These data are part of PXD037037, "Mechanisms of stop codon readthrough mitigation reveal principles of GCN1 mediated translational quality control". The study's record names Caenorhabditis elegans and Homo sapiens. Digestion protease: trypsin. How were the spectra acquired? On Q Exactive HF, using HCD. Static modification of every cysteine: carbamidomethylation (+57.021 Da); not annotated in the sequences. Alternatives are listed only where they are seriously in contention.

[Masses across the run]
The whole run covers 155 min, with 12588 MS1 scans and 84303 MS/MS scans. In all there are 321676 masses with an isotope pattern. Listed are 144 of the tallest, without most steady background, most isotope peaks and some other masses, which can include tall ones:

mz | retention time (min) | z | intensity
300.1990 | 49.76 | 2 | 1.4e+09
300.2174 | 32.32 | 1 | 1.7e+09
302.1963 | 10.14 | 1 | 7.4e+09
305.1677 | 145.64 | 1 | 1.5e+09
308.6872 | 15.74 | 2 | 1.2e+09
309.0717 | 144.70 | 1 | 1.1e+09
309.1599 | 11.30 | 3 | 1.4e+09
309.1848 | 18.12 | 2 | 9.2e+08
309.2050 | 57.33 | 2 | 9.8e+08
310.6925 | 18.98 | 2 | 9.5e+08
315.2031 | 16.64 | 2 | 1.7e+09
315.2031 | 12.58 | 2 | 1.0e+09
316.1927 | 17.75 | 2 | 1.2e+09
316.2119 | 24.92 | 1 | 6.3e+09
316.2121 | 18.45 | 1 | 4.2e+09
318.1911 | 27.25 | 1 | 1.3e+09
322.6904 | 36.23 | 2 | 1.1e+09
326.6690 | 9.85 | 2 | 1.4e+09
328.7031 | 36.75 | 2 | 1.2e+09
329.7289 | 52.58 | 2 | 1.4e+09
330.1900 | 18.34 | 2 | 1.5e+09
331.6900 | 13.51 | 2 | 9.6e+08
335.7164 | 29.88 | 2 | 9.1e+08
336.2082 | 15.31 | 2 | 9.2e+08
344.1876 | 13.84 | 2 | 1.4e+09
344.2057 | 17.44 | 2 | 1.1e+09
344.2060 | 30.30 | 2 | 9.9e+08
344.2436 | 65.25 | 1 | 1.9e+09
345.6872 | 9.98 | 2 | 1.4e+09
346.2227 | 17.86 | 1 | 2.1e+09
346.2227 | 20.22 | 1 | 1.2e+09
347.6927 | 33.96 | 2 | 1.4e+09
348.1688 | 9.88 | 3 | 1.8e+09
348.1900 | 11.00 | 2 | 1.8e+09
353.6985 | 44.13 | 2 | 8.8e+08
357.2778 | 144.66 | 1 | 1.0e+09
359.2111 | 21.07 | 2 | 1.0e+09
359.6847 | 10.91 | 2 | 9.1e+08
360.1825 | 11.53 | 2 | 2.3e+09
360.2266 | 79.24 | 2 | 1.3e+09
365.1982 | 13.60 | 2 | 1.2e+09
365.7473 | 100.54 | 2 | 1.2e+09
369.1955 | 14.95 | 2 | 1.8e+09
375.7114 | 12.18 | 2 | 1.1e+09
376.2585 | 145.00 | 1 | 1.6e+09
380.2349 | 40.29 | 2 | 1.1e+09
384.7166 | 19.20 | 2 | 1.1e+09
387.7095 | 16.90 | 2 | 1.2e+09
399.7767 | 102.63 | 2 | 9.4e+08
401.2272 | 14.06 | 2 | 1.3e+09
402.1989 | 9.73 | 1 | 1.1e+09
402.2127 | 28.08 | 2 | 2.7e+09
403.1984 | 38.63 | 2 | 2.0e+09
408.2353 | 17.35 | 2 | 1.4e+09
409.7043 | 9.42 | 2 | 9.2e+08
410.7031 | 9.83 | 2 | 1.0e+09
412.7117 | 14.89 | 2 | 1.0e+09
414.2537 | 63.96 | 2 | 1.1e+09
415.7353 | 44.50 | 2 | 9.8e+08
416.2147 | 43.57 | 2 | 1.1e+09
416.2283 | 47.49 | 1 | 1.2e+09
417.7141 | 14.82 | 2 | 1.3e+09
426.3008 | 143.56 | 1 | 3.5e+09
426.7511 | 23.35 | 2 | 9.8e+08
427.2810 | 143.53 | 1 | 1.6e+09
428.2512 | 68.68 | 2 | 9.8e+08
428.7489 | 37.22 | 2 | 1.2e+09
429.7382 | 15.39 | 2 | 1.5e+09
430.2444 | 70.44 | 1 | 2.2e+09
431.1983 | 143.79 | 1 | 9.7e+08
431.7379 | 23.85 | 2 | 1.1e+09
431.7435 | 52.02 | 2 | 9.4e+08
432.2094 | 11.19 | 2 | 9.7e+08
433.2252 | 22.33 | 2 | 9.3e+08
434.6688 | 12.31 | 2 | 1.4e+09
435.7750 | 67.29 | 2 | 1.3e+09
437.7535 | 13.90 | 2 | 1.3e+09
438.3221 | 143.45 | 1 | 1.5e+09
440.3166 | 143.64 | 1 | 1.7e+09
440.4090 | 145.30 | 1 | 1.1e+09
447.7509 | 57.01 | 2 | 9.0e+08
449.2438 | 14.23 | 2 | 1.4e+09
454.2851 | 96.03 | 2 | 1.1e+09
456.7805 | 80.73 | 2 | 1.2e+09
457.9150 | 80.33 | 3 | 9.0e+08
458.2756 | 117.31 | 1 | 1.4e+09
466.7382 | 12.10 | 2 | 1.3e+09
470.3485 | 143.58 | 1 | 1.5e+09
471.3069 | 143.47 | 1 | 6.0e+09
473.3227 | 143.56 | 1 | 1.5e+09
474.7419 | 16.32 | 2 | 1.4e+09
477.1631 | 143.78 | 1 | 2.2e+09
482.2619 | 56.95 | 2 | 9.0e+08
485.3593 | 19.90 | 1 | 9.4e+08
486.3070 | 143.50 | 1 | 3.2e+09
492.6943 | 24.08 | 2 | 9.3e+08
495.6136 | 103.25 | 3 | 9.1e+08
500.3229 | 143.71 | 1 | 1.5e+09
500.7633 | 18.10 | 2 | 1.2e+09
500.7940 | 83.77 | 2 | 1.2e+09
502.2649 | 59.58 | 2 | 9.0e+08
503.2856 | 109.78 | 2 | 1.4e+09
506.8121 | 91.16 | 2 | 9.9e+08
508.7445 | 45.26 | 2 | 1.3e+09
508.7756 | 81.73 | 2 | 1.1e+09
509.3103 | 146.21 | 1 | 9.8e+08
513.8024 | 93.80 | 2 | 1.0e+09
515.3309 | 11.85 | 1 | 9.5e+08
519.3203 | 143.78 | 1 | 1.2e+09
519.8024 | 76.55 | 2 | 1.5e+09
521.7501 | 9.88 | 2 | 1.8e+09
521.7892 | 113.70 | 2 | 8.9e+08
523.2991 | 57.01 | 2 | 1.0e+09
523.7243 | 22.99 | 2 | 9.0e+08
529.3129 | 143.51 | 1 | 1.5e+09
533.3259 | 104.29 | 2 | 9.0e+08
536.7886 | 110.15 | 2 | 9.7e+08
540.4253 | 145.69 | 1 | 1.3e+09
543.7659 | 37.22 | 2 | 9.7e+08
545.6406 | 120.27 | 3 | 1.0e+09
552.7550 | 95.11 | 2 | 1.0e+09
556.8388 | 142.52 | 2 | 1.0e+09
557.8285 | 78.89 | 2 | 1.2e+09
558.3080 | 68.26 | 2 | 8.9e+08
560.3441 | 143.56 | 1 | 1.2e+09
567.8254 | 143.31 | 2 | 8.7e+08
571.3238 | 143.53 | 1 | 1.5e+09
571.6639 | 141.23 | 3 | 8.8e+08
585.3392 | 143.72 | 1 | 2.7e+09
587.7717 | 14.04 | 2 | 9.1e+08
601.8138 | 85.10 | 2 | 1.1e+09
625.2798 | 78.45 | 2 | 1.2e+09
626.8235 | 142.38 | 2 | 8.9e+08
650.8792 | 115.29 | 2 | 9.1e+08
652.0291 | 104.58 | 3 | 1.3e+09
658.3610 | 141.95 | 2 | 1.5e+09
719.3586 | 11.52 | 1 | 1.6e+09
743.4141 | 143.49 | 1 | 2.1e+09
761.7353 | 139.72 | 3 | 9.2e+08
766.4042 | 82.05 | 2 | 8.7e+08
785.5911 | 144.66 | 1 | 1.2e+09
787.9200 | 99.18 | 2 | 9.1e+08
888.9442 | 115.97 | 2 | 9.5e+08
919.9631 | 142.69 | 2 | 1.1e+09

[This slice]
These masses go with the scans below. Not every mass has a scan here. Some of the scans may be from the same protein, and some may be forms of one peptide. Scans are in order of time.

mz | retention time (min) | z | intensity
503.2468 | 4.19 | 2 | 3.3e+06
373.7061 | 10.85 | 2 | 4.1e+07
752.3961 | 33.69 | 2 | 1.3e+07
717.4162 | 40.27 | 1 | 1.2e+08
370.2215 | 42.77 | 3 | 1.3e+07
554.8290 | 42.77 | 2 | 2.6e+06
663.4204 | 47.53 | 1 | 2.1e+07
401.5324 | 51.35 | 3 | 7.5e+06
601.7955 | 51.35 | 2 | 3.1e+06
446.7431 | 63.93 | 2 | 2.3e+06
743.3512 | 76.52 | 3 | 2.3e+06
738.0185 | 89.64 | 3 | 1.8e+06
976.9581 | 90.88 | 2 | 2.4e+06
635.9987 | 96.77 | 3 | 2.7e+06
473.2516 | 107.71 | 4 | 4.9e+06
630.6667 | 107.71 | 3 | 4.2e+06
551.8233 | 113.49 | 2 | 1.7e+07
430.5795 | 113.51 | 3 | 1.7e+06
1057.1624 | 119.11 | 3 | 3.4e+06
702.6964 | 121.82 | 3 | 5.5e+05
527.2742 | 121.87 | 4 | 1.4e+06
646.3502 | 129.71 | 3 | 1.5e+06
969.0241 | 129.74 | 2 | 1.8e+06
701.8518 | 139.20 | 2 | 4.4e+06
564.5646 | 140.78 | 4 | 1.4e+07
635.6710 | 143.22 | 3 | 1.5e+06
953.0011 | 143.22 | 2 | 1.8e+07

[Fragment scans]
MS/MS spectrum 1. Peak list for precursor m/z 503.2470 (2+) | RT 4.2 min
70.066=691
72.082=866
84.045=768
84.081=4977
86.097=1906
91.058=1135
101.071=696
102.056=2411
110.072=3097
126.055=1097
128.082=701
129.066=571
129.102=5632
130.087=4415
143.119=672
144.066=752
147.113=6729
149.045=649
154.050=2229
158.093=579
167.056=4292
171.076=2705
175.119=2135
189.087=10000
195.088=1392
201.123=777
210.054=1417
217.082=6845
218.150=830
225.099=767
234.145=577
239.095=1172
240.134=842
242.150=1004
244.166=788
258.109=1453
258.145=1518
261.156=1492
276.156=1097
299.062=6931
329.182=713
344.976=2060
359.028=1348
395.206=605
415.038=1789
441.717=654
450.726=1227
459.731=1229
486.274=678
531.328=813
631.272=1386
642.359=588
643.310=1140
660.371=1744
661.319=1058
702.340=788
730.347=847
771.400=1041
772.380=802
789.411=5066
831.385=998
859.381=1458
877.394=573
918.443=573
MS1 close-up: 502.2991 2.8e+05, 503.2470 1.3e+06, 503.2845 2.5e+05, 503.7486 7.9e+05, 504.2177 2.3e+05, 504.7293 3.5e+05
Assignments:
- 72.082: imm. V
- 84.045: imm. E-H2O
- 84.081: imm. K-NH3
- 102.056: imm. E
- 129.102: y1-H2O
- 130.087: y1-NH3
- 147.113: y1
- 189.087: a2
- 217.082: b2
- 258.145: y2-H2O
- 276.156: y2
- 395.206: y6++
- 450.726: y7-H2O++
- 459.731: y7++
- 531.328: y4
- 631.272: b5
- 642.359: y5-H2O
- 660.371: y5
- 702.340: a6
- 730.347: b6
- 771.400: y6-H2O
- 772.380: y6-NH3
- 789.411: y6
- 831.385: a7
- 859.381: b7
- 918.443: y7
Best candidate: SEEERVEK (confidence 0.99)
Source protein: Glycogen debranching enzyme (agl-1, O62334)

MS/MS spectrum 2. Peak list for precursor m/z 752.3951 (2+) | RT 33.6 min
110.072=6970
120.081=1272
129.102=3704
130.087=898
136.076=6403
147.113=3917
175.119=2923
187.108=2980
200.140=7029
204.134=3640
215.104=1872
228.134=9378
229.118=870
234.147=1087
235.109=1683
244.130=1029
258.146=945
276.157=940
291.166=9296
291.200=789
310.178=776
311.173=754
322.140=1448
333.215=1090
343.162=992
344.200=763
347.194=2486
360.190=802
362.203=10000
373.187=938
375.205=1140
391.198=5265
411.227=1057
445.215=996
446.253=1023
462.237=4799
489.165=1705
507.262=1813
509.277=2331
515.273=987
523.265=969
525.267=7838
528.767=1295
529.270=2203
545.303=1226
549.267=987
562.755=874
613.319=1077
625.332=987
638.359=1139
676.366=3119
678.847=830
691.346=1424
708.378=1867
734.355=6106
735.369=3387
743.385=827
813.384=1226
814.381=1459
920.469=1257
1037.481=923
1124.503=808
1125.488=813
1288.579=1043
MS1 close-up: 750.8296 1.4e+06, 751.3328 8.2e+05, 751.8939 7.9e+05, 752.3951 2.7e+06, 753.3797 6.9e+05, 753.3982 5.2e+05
Assignments:
- 110.072: imm. H
- 129.102: y1-H2O
- 130.087: y1-NH3
- 147.113: y1
- 229.118: b2
- 258.146: y2-H2O
- 276.157: y2
- 343.162: b3
- 347.194: y3
- 528.767: b10++
- 529.270: b10++ isotope
Best candidate: IDNAHGTPIHVAEK picked at isotope +2 (confidence 0.60)
Source protein: Glycogen debranching enzyme (agl-1, O62334), if the peptide is right

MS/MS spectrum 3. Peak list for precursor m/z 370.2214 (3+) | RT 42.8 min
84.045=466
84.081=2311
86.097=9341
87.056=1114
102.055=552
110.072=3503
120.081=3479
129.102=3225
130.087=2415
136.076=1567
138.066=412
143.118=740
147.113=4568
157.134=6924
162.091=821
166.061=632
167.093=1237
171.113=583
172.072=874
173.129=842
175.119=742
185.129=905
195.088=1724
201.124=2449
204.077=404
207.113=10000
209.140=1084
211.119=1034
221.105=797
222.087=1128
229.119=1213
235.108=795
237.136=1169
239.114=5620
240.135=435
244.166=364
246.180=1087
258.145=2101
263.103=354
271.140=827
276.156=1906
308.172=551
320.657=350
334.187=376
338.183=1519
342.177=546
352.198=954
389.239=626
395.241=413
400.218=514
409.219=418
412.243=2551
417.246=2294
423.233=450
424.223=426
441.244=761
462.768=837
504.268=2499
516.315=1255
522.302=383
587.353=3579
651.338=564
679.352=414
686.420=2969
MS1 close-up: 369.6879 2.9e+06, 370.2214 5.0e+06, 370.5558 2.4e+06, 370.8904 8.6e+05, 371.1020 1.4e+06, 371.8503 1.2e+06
Assignments:
- 84.081: imm. K-NH3
- 86.097: imm. L/I
- 87.056: imm. N
- 110.072: imm. H
- 129.102: y1-H2O
- 130.087: y1-NH3
- 143.118: int. VA-CO
- 147.113: y1
- 157.134: a2
- 171.113: int. VA
- 172.072: int. GN
- 185.129: b2
- 209.140: int. HV-CO
- 211.119: int. TH-CO
- 221.105: int. TH-H2O
- 237.136: int. HV
- 239.114: int. TH
- 246.180: y2
- 271.140: int. VGN
- 308.172: int. HVA
- 334.187: int. LTH-H2O
- 338.183: int. THV
- 342.177: int. AVGN
- 352.198: int. LTH
- 395.241: a4
- 400.218: y4-NH3
- 409.219: int. THVA
- 412.243: y8++
- 417.246: y4
- 423.233: b4
- 462.768: y9++
- 516.315: y5
- 522.302: b5
- 587.353: y6
- 686.420: y7
Best candidate: ALTHVAVGNVK (confidence 0.99)
Source protein: 26S proteasome non-ATPase regulatory subunit 5 (CELE_F35G12.12, Q20058)

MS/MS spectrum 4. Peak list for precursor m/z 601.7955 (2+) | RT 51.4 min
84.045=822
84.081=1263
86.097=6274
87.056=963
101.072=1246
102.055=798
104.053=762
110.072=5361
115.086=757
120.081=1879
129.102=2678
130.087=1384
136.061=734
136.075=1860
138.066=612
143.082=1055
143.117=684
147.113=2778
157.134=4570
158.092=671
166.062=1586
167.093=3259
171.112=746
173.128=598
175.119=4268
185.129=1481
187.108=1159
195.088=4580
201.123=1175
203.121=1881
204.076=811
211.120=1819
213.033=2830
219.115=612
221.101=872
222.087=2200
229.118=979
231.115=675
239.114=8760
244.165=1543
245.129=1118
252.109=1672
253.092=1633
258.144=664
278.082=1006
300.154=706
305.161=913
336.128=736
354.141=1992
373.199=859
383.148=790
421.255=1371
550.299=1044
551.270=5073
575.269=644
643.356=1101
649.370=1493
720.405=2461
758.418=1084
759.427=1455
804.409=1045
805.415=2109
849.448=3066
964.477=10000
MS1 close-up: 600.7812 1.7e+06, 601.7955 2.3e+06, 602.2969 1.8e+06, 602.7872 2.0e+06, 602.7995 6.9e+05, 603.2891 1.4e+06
Assignments:
- 84.045: imm. E-H2O
- 102.055: imm. E
- 110.072: imm. H
- 120.081: imm. F
- 143.117: int. AV-CO
- 158.092: y1-NH3
- 171.112: int. AV
- 175.119: y1
- 201.123: int. VE-CO
- 211.120: a2
- 221.101: b2-H2O
- 229.118: int. VE
- 239.114: b2
- 253.092: int. HD
- 300.154: int. EAV
- 305.161: y2-NH3
- 336.128: b3-H2O
- 354.141: b3
- 421.255: y3
- 550.299: y4
- 551.270: y9++
- 649.370: y5
- 720.405: y6
- 849.448: y7
- 964.477: y8
Best candidate: THDEAVEVFR (confidence 0.99)
Source protein: Mitochondrial scaffolding protein 1 (mics-1, Q22638)

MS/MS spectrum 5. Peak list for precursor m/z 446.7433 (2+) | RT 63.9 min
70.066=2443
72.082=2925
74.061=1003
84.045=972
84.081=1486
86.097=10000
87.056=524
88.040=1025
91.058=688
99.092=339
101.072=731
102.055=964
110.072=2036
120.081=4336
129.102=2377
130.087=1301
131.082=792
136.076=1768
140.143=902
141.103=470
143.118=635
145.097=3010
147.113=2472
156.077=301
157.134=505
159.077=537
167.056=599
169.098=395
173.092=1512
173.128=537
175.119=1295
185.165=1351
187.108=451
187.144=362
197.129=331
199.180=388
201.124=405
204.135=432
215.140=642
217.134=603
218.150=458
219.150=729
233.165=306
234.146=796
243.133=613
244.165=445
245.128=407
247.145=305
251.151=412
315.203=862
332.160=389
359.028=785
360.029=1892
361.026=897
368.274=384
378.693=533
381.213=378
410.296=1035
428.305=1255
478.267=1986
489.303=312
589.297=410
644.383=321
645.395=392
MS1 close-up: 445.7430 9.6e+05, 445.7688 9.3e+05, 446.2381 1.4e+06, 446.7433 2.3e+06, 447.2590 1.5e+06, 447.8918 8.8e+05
Assignments:
- 70.066: imm. P
- 74.061: a1
- 84.045: imm. E-H2O
- 84.081: imm. K-NH3
- 86.097: imm. L/I
- 102.055: imm. E
- 120.081: imm. F
- 129.102: y1-H2O
- 130.087: y1-NH3
- 145.097: a2
- 147.113: y1
- 173.092: b2
- 215.140: int. LE-CO
- 217.134: int. PF-CO
- 234.146: y2
- 243.133: int. LE
- 245.128: int. PF
- 332.160: int. PFS
- 381.213: y3
- 478.267: y4
- 589.297: y5-H2O
Best candidate: TALEPFSK (confidence 0.99)
Source protein: SSD domain-containing protein (ptr-14, Q21883)

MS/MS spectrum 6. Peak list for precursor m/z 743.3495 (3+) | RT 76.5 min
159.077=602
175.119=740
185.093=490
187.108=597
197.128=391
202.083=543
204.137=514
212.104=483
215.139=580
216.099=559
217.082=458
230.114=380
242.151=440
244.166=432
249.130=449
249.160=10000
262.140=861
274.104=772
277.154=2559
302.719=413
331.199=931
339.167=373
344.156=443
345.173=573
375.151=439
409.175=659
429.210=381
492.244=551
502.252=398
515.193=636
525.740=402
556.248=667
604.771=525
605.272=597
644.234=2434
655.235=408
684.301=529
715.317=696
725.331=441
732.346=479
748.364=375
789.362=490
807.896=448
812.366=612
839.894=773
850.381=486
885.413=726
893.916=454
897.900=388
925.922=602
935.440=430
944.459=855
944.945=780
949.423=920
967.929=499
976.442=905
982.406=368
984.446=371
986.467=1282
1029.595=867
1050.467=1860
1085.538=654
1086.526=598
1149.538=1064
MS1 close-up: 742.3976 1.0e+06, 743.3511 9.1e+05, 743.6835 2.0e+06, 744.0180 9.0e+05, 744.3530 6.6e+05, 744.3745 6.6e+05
Assignments:
- 159.077: int. TG
- 197.128: int. LT-H2O
- 202.083: int. NS
- 215.139: int. LT
- 216.099: int. TN
- 217.082: int. DT
- 249.160: a2
- 262.140: y2
- 274.104: int. TGD
- 277.154: b2
- 375.151: int. TGDT
- 409.175: y3
- 429.210: int. NSNL
- 492.244: y4-CH4SO
- 525.740: y8++
- 556.248: y4
- 684.301: y5
- 732.346: y12++
- 748.364: y6-CH4SO
- 789.362: y13++
- 807.896: y14-CH4SO++
- 812.366: y6
- 839.894: y14++
- 893.916: y16-CH4SO++
- 925.922: y16++
- 949.423: y7
- 967.929: y17-NH3++
- 976.442: y17++
- 986.467: y8-CH4SO
- 1050.467: y8
- 1085.538: y9-CH4SO
- 1149.538: y9
Best candidate: YLTGDTNSNLVTHQQFM(ox)DK (confidence 0.99)
Source protein: TLDc domain-containing protein (CELE_Y39A3CL.4, A0A8S4QCF9)

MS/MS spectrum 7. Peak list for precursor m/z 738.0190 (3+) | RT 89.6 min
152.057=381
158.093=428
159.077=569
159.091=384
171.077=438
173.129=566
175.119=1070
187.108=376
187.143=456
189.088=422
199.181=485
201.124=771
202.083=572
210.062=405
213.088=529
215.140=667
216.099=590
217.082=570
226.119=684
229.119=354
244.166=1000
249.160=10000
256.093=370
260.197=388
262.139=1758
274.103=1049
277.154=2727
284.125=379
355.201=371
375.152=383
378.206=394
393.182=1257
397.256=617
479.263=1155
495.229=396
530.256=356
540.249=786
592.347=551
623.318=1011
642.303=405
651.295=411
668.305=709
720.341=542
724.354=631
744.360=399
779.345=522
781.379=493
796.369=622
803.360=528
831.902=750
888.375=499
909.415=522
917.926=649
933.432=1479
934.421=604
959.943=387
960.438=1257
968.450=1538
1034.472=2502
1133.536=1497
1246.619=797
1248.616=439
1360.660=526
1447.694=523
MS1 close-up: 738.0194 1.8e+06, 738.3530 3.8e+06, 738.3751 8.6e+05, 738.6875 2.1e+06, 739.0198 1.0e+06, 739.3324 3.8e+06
Compared with scan 6, the neutral mass is about 15.99 Da lighter. Shared peaks include that scan's b2 and y2. Moved by the same mass: scan 6's y3 to 393.182, y4 to 540.249, y5 to 668.305, y6 to 796.369, y7 to 933.432.
Assignments:
- 159.077: int. TG
- 173.129: int. VT-CO
- 187.143: int. LT-CO
- 189.088: int. DT-CO
- 201.124: int. VT
- 202.083: int. NS
- 215.140: int. LT
- 216.099: int. TN
- 217.082: int. DT
- 249.160: a2
- 256.093: int. TGD-H2O
- 262.139: y2
- 274.103: int. TGD
- 277.154: b2
- 375.152: int. TGDT
- 378.206: b3
- 393.182: y3
- 495.229: int. THQQ
- 540.249: y4
- 651.295: b6
- 668.305: y5
- 724.354: y12++
- 779.345: y6-NH3
- 781.379: y13++
- 796.369: y6
- 831.902: y14++
- 909.415: y16-NH3++
- 917.926: y16++
- 933.432: y7
- 959.943: y17-NH3++
- 968.450: y17++
- 1034.472: y8
- 1133.536: y9
- 1246.619: y10
- 1360.660: y11
- 1447.694: y12
Best candidate: YLTGDTNSNLVTHQQFMDK (confidence 0.99)
Source protein: TLDc domain-containing protein (CELE_Y39A3CL.4, A0A8S4QCF9)

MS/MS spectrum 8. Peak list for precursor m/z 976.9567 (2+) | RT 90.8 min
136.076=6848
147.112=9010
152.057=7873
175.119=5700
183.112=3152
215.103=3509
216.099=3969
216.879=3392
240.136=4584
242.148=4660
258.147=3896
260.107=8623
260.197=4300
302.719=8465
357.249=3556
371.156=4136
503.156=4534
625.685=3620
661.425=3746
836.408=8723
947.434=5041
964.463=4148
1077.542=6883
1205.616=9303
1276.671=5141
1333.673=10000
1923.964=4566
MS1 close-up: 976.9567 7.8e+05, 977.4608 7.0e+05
Assignments:
- 147.112: y1
- 216.099: int. SAG
- 242.148: int. IQ
- 260.107: b2
- 260.197: y2
- 836.408: y7
- 947.434: y8-NH3
- 964.463: y8
- 1077.542: y9
- 1205.616: y11
- 1276.671: y12
- 1333.673: y13
Best candidate: VCSDSAGAGAIQGDEQFIK (confidence 0.99)
Source protein: TLDc domain-containing protein (CELE_Y39A3CL.4, A0A8S4QCF9)

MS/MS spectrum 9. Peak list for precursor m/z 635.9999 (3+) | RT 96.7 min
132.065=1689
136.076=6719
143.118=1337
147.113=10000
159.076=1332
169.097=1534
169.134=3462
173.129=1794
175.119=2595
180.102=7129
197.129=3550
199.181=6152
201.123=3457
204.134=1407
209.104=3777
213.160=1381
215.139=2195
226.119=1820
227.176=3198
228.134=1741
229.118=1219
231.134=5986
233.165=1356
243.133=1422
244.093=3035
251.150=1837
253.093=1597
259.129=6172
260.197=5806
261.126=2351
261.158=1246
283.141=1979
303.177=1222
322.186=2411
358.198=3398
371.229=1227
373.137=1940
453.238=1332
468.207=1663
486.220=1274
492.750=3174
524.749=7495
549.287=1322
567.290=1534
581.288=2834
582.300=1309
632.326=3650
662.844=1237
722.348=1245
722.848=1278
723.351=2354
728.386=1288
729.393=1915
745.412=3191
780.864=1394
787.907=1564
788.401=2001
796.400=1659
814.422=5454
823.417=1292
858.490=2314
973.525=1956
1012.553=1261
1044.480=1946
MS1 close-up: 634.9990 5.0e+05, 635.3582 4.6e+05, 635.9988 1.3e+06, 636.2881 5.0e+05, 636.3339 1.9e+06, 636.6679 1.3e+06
Assignments:
- 147.113: y1
- 197.129: b2-CH4SO
- 260.197: y2
- 261.126: b2
- 322.186: int. AHL
- 371.229: y3-H2O
- 373.137: int. NEE
- 486.220: int. INEE
- 524.749: b9++
- 549.287: y14+++
- 581.288: b10++
- 582.300: b5
- 632.326: y5
- 662.844: y11++
- 728.386: y6-NH3
- 745.412: y6
- 787.907: y13++
- 788.401: y13++ isotope
- 796.400: b7
- 814.422: y14-H2O++
- 823.417: y14++
- 858.490: y7
- 973.525: y8
Best candidate: LM(ox)AHLVDHDLINEELK (confidence 0.99)
Source protein: 26S proteasome non-ATPase regulatory subunit 5 (CELE_F35G12.12, Q20058)

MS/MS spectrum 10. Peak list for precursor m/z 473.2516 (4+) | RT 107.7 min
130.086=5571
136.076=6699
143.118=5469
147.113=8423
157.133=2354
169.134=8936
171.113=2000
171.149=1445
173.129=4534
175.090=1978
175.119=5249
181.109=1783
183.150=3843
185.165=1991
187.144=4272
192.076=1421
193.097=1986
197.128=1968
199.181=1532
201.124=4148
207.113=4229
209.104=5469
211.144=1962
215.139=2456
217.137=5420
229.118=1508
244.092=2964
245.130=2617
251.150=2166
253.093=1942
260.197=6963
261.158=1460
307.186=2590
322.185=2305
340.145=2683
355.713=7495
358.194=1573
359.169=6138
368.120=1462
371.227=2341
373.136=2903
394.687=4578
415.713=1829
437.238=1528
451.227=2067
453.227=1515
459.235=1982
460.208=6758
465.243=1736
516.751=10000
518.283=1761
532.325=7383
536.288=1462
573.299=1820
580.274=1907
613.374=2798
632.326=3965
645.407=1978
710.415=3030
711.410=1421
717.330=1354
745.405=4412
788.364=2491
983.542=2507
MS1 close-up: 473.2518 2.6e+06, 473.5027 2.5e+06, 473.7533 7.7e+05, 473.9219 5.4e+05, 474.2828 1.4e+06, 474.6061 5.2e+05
Against scan 9, the neutral mass is about 16.00 Da lighter. The peaks in common include scan 9's y1, y2, y5 and y6. Moved by the same mass, divided by the ion's charge: scan 9's b2 to 245.130, b9++ to 516.751, b10++ to 573.299.
Assignments:
- 130.086: y1-NH3
- 147.113: y1
- 217.137: a2
- 245.130: b2
- 260.197: y2
- 322.185: int. AHL
- 340.145: int. MAH
- 368.120: int. DHD
- 371.227: y3-H2O
- 373.136: int. NEE
- 453.227: b4
- 459.235: b8++
- 465.243: int. HLVD
- 516.751: b9++
- 518.283: y4
- 573.299: b10++
- 632.326: y5
- 745.405: y6
Best candidate: LMAHLVDHDLINEELK (confidence 0.99)
Source protein: 26S proteasome non-ATPase regulatory subunit 5 (CELE_F35G12.12, Q20058)

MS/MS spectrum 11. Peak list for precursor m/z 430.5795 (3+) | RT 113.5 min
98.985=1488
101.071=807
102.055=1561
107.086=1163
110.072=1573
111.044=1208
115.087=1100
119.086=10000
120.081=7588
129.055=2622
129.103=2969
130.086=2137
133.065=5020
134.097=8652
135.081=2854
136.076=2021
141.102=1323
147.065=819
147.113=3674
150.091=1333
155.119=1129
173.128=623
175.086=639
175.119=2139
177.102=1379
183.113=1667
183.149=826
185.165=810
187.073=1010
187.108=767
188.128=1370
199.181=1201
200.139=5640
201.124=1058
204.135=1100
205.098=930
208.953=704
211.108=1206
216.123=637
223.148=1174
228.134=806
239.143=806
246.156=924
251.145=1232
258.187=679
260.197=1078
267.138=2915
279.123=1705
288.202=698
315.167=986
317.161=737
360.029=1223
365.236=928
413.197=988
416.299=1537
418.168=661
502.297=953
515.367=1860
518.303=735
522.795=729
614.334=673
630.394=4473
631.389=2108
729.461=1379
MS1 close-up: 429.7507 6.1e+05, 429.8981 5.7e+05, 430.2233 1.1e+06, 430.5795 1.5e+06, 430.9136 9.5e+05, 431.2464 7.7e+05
Assignments:
- 102.055: imm. E
- 120.081: imm. F
- 129.103: y1-H2O
- 130.086: y1-NH3
- 147.113: y1
- 200.139: a2
- 211.108: b2-NH3
- 228.134: b2
- 258.187: y4++
- 365.236: y6++
- 416.299: y3
- 515.367: y4
- 522.795: y9-H2O++
- 630.394: y5
- 729.461: y6
Best candidate: NIEGFVDVLRK (confidence 0.99)
Source protein: Acyl-CoA dehydrogenase family member 9, mitochondrial (acdh-13, H2KYN3)

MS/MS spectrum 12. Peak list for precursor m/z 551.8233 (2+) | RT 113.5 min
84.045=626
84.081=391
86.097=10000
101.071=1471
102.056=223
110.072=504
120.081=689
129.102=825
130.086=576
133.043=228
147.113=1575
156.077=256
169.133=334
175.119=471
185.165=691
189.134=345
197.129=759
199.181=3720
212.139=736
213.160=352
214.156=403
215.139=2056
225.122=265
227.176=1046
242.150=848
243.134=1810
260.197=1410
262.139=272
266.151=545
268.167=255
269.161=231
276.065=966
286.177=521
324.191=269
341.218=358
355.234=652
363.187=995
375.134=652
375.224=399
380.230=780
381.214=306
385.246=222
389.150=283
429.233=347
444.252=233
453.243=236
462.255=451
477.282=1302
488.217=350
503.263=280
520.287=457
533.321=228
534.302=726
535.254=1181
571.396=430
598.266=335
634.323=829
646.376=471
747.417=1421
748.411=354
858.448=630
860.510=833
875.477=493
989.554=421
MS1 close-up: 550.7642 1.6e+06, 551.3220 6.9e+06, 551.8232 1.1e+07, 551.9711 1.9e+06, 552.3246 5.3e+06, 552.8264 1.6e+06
Assignments:
- 84.045: imm. E-H2O
- 84.081: imm. K-NH3
- 86.097: imm. L/I
- 102.056: imm. E
- 129.102: y1-H2O
- 130.086: y1-NH3
- 147.113: y1
- 185.165: int. LV-CO
- 213.160: int. LV
- 215.139: a2
- 225.122: b2-H2O
- 243.134: b2
- 262.139: y2
- 268.167: int. LTA-H2O
- 286.177: int. LTA
- 363.187: y3
- 385.246: int. TALV
- 429.233: int. LVTD
- 462.255: y4
- 646.376: y6
- 747.417: y7
- 860.510: y8
- 989.554: y9
Best candidate: IELTALVTDK (confidence 0.99)
Source protein: Acyl-CoA dehydrogenase family member 9, mitochondrial (acdh-13, H2KYN3)

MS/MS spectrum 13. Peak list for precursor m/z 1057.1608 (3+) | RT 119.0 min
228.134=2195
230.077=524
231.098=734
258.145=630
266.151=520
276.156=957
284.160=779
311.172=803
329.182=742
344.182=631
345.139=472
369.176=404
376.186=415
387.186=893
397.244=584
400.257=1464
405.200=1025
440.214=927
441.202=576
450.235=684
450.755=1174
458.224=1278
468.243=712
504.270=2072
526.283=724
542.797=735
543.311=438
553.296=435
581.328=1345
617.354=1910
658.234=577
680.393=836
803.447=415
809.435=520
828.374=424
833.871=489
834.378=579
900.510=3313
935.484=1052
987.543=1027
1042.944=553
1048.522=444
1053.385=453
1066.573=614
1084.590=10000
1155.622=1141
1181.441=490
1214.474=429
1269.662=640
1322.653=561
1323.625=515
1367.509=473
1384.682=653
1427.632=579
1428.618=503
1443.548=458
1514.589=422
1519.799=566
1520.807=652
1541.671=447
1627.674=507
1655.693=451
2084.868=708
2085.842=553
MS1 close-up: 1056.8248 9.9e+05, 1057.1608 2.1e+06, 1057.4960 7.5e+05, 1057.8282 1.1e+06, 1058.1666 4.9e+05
Assignments:
- 228.134: b2
- 230.077: int. DN
- 231.098: int. TE
- 258.145: y2-H2O
- 266.151: int. PSV-H2O
- 276.156: y2
- 284.160: int. PSV
- 311.172: b3-H2O
- 329.182: b3
- 344.182: int. TEL
- 345.139: int. NTE
- 369.176: int. PSPS
- 376.186: int. LFD
- 387.186: y3-H2O
- 397.244: int. PSVI
- 405.200: y3
- 440.214: b4-H2O
- 441.202: b4-NH3
- 450.755: y8++
- 458.224: b4
- 468.243: int. PSPSV
- 504.270: y4
- 542.797: y10++
- 553.296: b5-H2O
- 581.328: int. PSPSVI
- 617.354: y5
- 803.447: y7
- 828.374: b14++
- 900.510: y8
- 987.543: y9
- 1042.944: b18++
- 1066.573: y10-H2O
- 1084.590: y10
- 1155.622: y11
- 1269.662: y12
- 1384.682: y13
- 1427.632: b12
- 1541.671: b13
- 2084.868: b18
Best candidate: LNTELFDAQHEENNEDNAPSPSVIVEEK picked at isotope +1 (confidence 0.99)
Source protein: PH domain-containing protein (pkhm-2, A0A8S4QCL7)

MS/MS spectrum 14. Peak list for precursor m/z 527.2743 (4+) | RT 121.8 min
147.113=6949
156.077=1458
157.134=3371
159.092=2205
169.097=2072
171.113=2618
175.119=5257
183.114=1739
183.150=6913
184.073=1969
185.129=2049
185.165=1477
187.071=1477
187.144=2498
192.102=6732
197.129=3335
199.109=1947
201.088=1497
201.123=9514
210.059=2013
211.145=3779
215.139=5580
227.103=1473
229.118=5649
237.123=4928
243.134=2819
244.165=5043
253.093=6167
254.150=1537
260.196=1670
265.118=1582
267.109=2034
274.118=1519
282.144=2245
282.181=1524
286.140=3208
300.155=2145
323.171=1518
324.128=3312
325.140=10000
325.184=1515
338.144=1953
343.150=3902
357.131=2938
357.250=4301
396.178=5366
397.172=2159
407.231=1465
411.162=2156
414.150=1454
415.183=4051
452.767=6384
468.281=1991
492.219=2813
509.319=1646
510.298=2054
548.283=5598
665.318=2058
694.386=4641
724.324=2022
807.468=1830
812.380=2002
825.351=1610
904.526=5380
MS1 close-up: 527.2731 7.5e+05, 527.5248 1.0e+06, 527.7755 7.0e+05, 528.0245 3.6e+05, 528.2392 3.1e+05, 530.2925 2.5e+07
Assignments:
- 147.113: y1
- 159.092: imm. W
- 237.123: a2
- 260.196: y2
- 265.118: b2
- 282.181: int. PLA
- 286.140: int. DGL
- 338.144: int. AHE
- 357.250: y3
- 452.767: y8++
- 468.281: y4-H2O
- 548.283: int. PLAHE
- 694.386: y6
- 807.468: y7
- 904.526: y8
Best candidate: YTIDHTWDGLPLAHEPIK (confidence 0.90)
Source protein: UPF0462 protein C4orf33 homolog (C33A12.3, Q18357)

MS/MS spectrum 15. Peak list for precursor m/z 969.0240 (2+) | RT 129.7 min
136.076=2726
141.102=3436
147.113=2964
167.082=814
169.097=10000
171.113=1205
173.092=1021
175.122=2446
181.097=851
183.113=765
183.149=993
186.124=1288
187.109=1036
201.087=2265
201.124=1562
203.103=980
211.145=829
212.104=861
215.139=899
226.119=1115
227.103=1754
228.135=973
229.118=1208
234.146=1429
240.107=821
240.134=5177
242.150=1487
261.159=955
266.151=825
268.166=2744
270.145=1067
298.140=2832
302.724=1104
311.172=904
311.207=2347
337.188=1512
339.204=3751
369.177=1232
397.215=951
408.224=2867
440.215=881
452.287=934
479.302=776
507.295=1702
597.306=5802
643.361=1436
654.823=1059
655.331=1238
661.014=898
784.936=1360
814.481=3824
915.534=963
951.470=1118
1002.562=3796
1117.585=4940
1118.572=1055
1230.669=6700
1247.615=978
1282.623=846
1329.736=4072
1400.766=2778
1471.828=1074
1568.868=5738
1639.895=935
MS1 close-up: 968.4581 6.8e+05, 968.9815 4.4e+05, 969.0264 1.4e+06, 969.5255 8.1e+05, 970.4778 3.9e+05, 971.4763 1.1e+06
Assignments:
- 173.092: a2
- 175.122: y1
- 201.087: b2
- 240.134: int. APA
- 242.150: int. AAV
- 266.151: int. PAP
- 270.145: a3
- 298.140: b3
- 311.172: int. APAA
- 337.188: int. PAPA
- 339.204: int. PAAV
- 369.177: b4
- 408.224: int. PAPAA
- 452.287: int. PAAVI
- 507.295: int. PAPAAV
- 784.936: y15++
- 814.481: y7
- 915.534: y8
- 1002.562: y9
- 1117.585: y10
- 1230.669: y11
- 1329.736: y12
- 1400.766: y13
- 1471.828: y14
- 1568.868: y15
- 1639.895: y16
Best candidate: AEPAPAAVIDSTPTQLSLR (confidence 0.99)
Source protein: PH domain-containing protein (pkhm-2, A0A8S4QCL7)

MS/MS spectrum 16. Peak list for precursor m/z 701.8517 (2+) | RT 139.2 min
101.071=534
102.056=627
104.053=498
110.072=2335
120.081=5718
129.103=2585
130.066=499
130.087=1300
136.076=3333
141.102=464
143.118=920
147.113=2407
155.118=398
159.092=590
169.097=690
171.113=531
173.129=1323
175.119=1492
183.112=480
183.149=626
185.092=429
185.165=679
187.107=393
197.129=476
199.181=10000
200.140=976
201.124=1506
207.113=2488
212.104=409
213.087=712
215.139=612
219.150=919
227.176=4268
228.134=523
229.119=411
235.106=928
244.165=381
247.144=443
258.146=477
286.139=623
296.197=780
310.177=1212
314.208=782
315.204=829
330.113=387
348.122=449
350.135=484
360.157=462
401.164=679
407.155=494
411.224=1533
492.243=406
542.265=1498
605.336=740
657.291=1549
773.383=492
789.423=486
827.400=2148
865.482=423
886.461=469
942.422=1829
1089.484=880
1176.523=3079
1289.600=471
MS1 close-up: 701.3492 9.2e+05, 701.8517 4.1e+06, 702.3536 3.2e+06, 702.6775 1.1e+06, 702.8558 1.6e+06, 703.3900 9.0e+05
Assignments:
- 104.053: imm. M
- 120.081: imm. F
- 129.103: y1-H2O
- 130.087: y1-NH3
- 136.076: imm. Y
- 143.118: int. GI-CO
- 147.113: y1
- 171.113: int. GI
- 173.129: int. LS-CO
- 183.112: int. LS-H2O
- 199.181: a2
- 201.124: int. LS
- 207.113: int. SF-CO
- 227.176: b2
- 229.119: int. ID
- 235.106: int. SF
- 286.139: int. DGI
- 296.197: b3-H2O
- 310.177: y2
- 314.208: b3
- 330.113: int. DMT-H2O
- 348.122: int. DMT
- 350.135: int. SFD
- 360.157: int. IDM
- 401.164: int. DGID
- 407.155: int. SFDG
- 411.224: y3
- 542.265: y4
- 657.291: y5
- 827.400: y7
- 942.422: y8
- 1089.484: y9
- 1176.523: y10
- 1289.600: y11
Best candidate: ILSFDGIDMTYK (confidence 0.99)
Source protein: Mitochondrial scaffolding protein 1 (mics-1, Q22638)

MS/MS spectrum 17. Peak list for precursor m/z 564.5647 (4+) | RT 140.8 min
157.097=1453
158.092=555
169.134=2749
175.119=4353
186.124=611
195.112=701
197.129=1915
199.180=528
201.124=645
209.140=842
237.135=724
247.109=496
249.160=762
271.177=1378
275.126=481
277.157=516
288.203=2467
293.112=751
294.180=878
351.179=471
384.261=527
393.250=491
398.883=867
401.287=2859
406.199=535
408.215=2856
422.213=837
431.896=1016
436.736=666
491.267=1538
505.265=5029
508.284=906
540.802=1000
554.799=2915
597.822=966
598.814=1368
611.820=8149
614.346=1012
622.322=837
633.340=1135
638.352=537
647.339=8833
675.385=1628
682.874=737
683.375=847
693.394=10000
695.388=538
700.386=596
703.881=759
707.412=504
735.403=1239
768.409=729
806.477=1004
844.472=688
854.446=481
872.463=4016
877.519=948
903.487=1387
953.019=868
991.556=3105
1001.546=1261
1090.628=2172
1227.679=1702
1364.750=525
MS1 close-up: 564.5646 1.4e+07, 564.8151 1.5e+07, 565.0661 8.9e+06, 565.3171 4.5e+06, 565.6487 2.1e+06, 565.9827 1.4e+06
Assignments:
- 157.097: b2
- 158.092: y1-NH3
- 175.119: y1
- 271.177: y2-NH3
- 288.203: y2
- 294.180: int. VPP
- 351.179: int. HVN
- 384.261: y3-NH3
- 393.250: int. VPPV
- 401.287: y3
- 406.199: int. IEY
- 422.213: int. HVNA
- 614.346: y10++
- 622.322: int. PPVVDN
- 638.352: int. PVVDNI
- 675.385: y5-H2O
- 682.874: y11++
- 683.375: y11++ isotope
- 693.394: y5
- 700.386: y18+++
- 806.477: y6
- 877.519: y7
- 903.487: y15++
- 953.019: y16++
- 991.556: y8
- 1001.546: y17++
- 1090.628: y9
- 1227.679: y10
- 1364.750: y11
Best candidate: GVPPVVDNIHHVNAIEYLLR (confidence 0.99)
Source protein: Glycogen debranching enzyme (agl-1, O62334)

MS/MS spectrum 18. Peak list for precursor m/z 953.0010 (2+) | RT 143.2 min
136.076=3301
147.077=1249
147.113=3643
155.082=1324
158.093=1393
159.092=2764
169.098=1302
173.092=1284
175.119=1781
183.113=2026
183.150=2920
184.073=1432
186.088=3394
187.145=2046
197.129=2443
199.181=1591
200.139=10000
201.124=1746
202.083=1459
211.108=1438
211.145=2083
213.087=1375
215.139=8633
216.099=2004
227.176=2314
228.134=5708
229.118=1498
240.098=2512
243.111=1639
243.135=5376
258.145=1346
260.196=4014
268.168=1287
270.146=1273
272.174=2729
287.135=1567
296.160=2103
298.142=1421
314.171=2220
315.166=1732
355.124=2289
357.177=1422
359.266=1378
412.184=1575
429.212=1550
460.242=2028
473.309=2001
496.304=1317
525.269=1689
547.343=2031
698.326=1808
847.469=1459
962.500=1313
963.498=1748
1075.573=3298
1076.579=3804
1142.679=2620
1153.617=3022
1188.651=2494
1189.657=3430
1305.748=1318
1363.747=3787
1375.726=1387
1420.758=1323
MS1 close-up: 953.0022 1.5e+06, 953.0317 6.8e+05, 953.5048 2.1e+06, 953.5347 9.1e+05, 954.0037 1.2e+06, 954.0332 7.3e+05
Assignments:
- 136.076: imm. Y
- 147.113: y1
- 200.139: a2
- 211.108: b2-NH3
- 228.134: b2
- 258.145: int. GSL
- 260.196: y2
- 357.177: b3
- 359.266: y3
- 473.309: y4
- 1142.679: y11
- 1305.748: y12
- 1420.758: y13
Best candidate: NIEQDYGSLEALVNVLK (confidence 0.99)
Source protein: Acyl-CoA dehydrogenase family member 9, mitochondrial (acdh-13, H2KYN3)
Probable second peptide in the scan: EIATNWIIDNWSTVLK (2+), giving b2 243.135, b3 314.171, y5 547.343, y7 847.469, y8 962.500, y9 1075.573

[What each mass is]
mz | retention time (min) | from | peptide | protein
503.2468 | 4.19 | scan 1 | SEEERVEK | agl-1
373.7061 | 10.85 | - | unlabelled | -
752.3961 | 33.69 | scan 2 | IDNAHGTPIHVAEK picked at isotope +2 (uncertain) | agl-1, if the peptide is right
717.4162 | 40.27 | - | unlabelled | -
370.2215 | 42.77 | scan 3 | ALTHVAVGNVK | 26S proteasome non-ATPase regulatory subunit 5 (Q20058)
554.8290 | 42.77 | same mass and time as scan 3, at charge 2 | ALTHVAVGNVK | 26S proteasome non-ATPase regulatory subunit 5 (Q20058)
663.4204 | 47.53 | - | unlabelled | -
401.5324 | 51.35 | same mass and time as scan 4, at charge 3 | THDEAVEVFR | mics-1
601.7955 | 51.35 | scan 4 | THDEAVEVFR | mics-1
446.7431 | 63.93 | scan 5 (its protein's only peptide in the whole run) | TALEPFSK | ptr-14 (rests on one peptide)
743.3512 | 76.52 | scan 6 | YLTGDTNSNLVTHQQFM(ox)DK | TLDc domain-containing protein (A0A8S4QCF9)
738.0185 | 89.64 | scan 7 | YLTGDTNSNLVTHQQFMDK | TLDc domain-containing protein (A0A8S4QCF9)
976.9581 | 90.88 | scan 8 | VCSDSAGAGAIQGDEQFIK | TLDc domain-containing protein (A0A8S4QCF9)
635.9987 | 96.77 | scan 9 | LM(ox)AHLVDHDLINEELK | 26S proteasome non-ATPase regulatory subunit 5 (Q20058)
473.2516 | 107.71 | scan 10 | LMAHLVDHDLINEELK | 26S proteasome non-ATPase regulatory subunit 5 (Q20058)
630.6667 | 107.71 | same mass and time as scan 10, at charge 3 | LMAHLVDHDLINEELK | 26S proteasome non-ATPase regulatory subunit 5 (Q20058)
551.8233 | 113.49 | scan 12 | IELTALVTDK | acdh-13
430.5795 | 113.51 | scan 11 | NIEGFVDVLRK | acdh-13
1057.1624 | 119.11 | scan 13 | LNTELFDAQHEENNEDNAPSPSVIVEEK picked at isotope +1 | pkhm-2
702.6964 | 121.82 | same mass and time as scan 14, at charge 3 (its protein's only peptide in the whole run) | YTIDHTWDGLPLAHEPIK | C33A12.3 (rests on one peptide)
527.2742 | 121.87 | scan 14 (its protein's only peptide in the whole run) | YTIDHTWDGLPLAHEPIK | C33A12.3 (rests on one peptide)
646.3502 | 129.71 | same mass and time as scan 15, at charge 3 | AEPAPAAVIDSTPTQLSLR | pkhm-2
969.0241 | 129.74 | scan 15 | AEPAPAAVIDSTPTQLSLR | pkhm-2
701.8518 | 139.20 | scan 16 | ILSFDGIDMTYK | mics-1
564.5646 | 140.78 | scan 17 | GVPPVVDNIHHVNAIEYLLR | agl-1
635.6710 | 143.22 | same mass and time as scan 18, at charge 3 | NIEQDYGSLEALVNVLK | acdh-13
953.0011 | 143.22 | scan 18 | NIEQDYGSLEALVNVLK | acdh-13

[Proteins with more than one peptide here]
- Scans 1 and 17: 2 peptides of Glycogen debranching enzyme (agl-1, O62334). These scans cover residues 257-276 and 353-360 of its 1467 residues. Scan 2 may belong here too.
- Scans 3, 9 and 10: 2 peptides of 26S proteasome non-ATPase regulatory subunit 5 (CELE_F35G12.12, Q20058). These scans cover residues 141-156 and 380-390 of its 491 residues.
- Scans 4 and 16: 2 peptides of Mitochondrial scaffolding protein 1 (mics-1, Q22638). These scans cover residues 99-120 of its 269 residues.
- Scans 6, 7 and 8: 2 peptides of TLDc domain-containing protein (CELE_Y39A3CL.4, A0A8S4QCF9). These scans cover residues 74-92 and 117-135 of its 415 residues.
- Scans 11, 12 and 18: 3 peptides of Acyl-CoA dehydrogenase family member 9, mitochondrial (acdh-13, H2KYN3). These scans cover residues 80-90, 274-283 and 517-533 of its 617 residues.
- Scans 13 and 15: 2 peptides of PH domain-containing protein (pkhm-2, A0A8S4QCL7). These scans cover residues 169-187 and 238-265 of its 743 residues.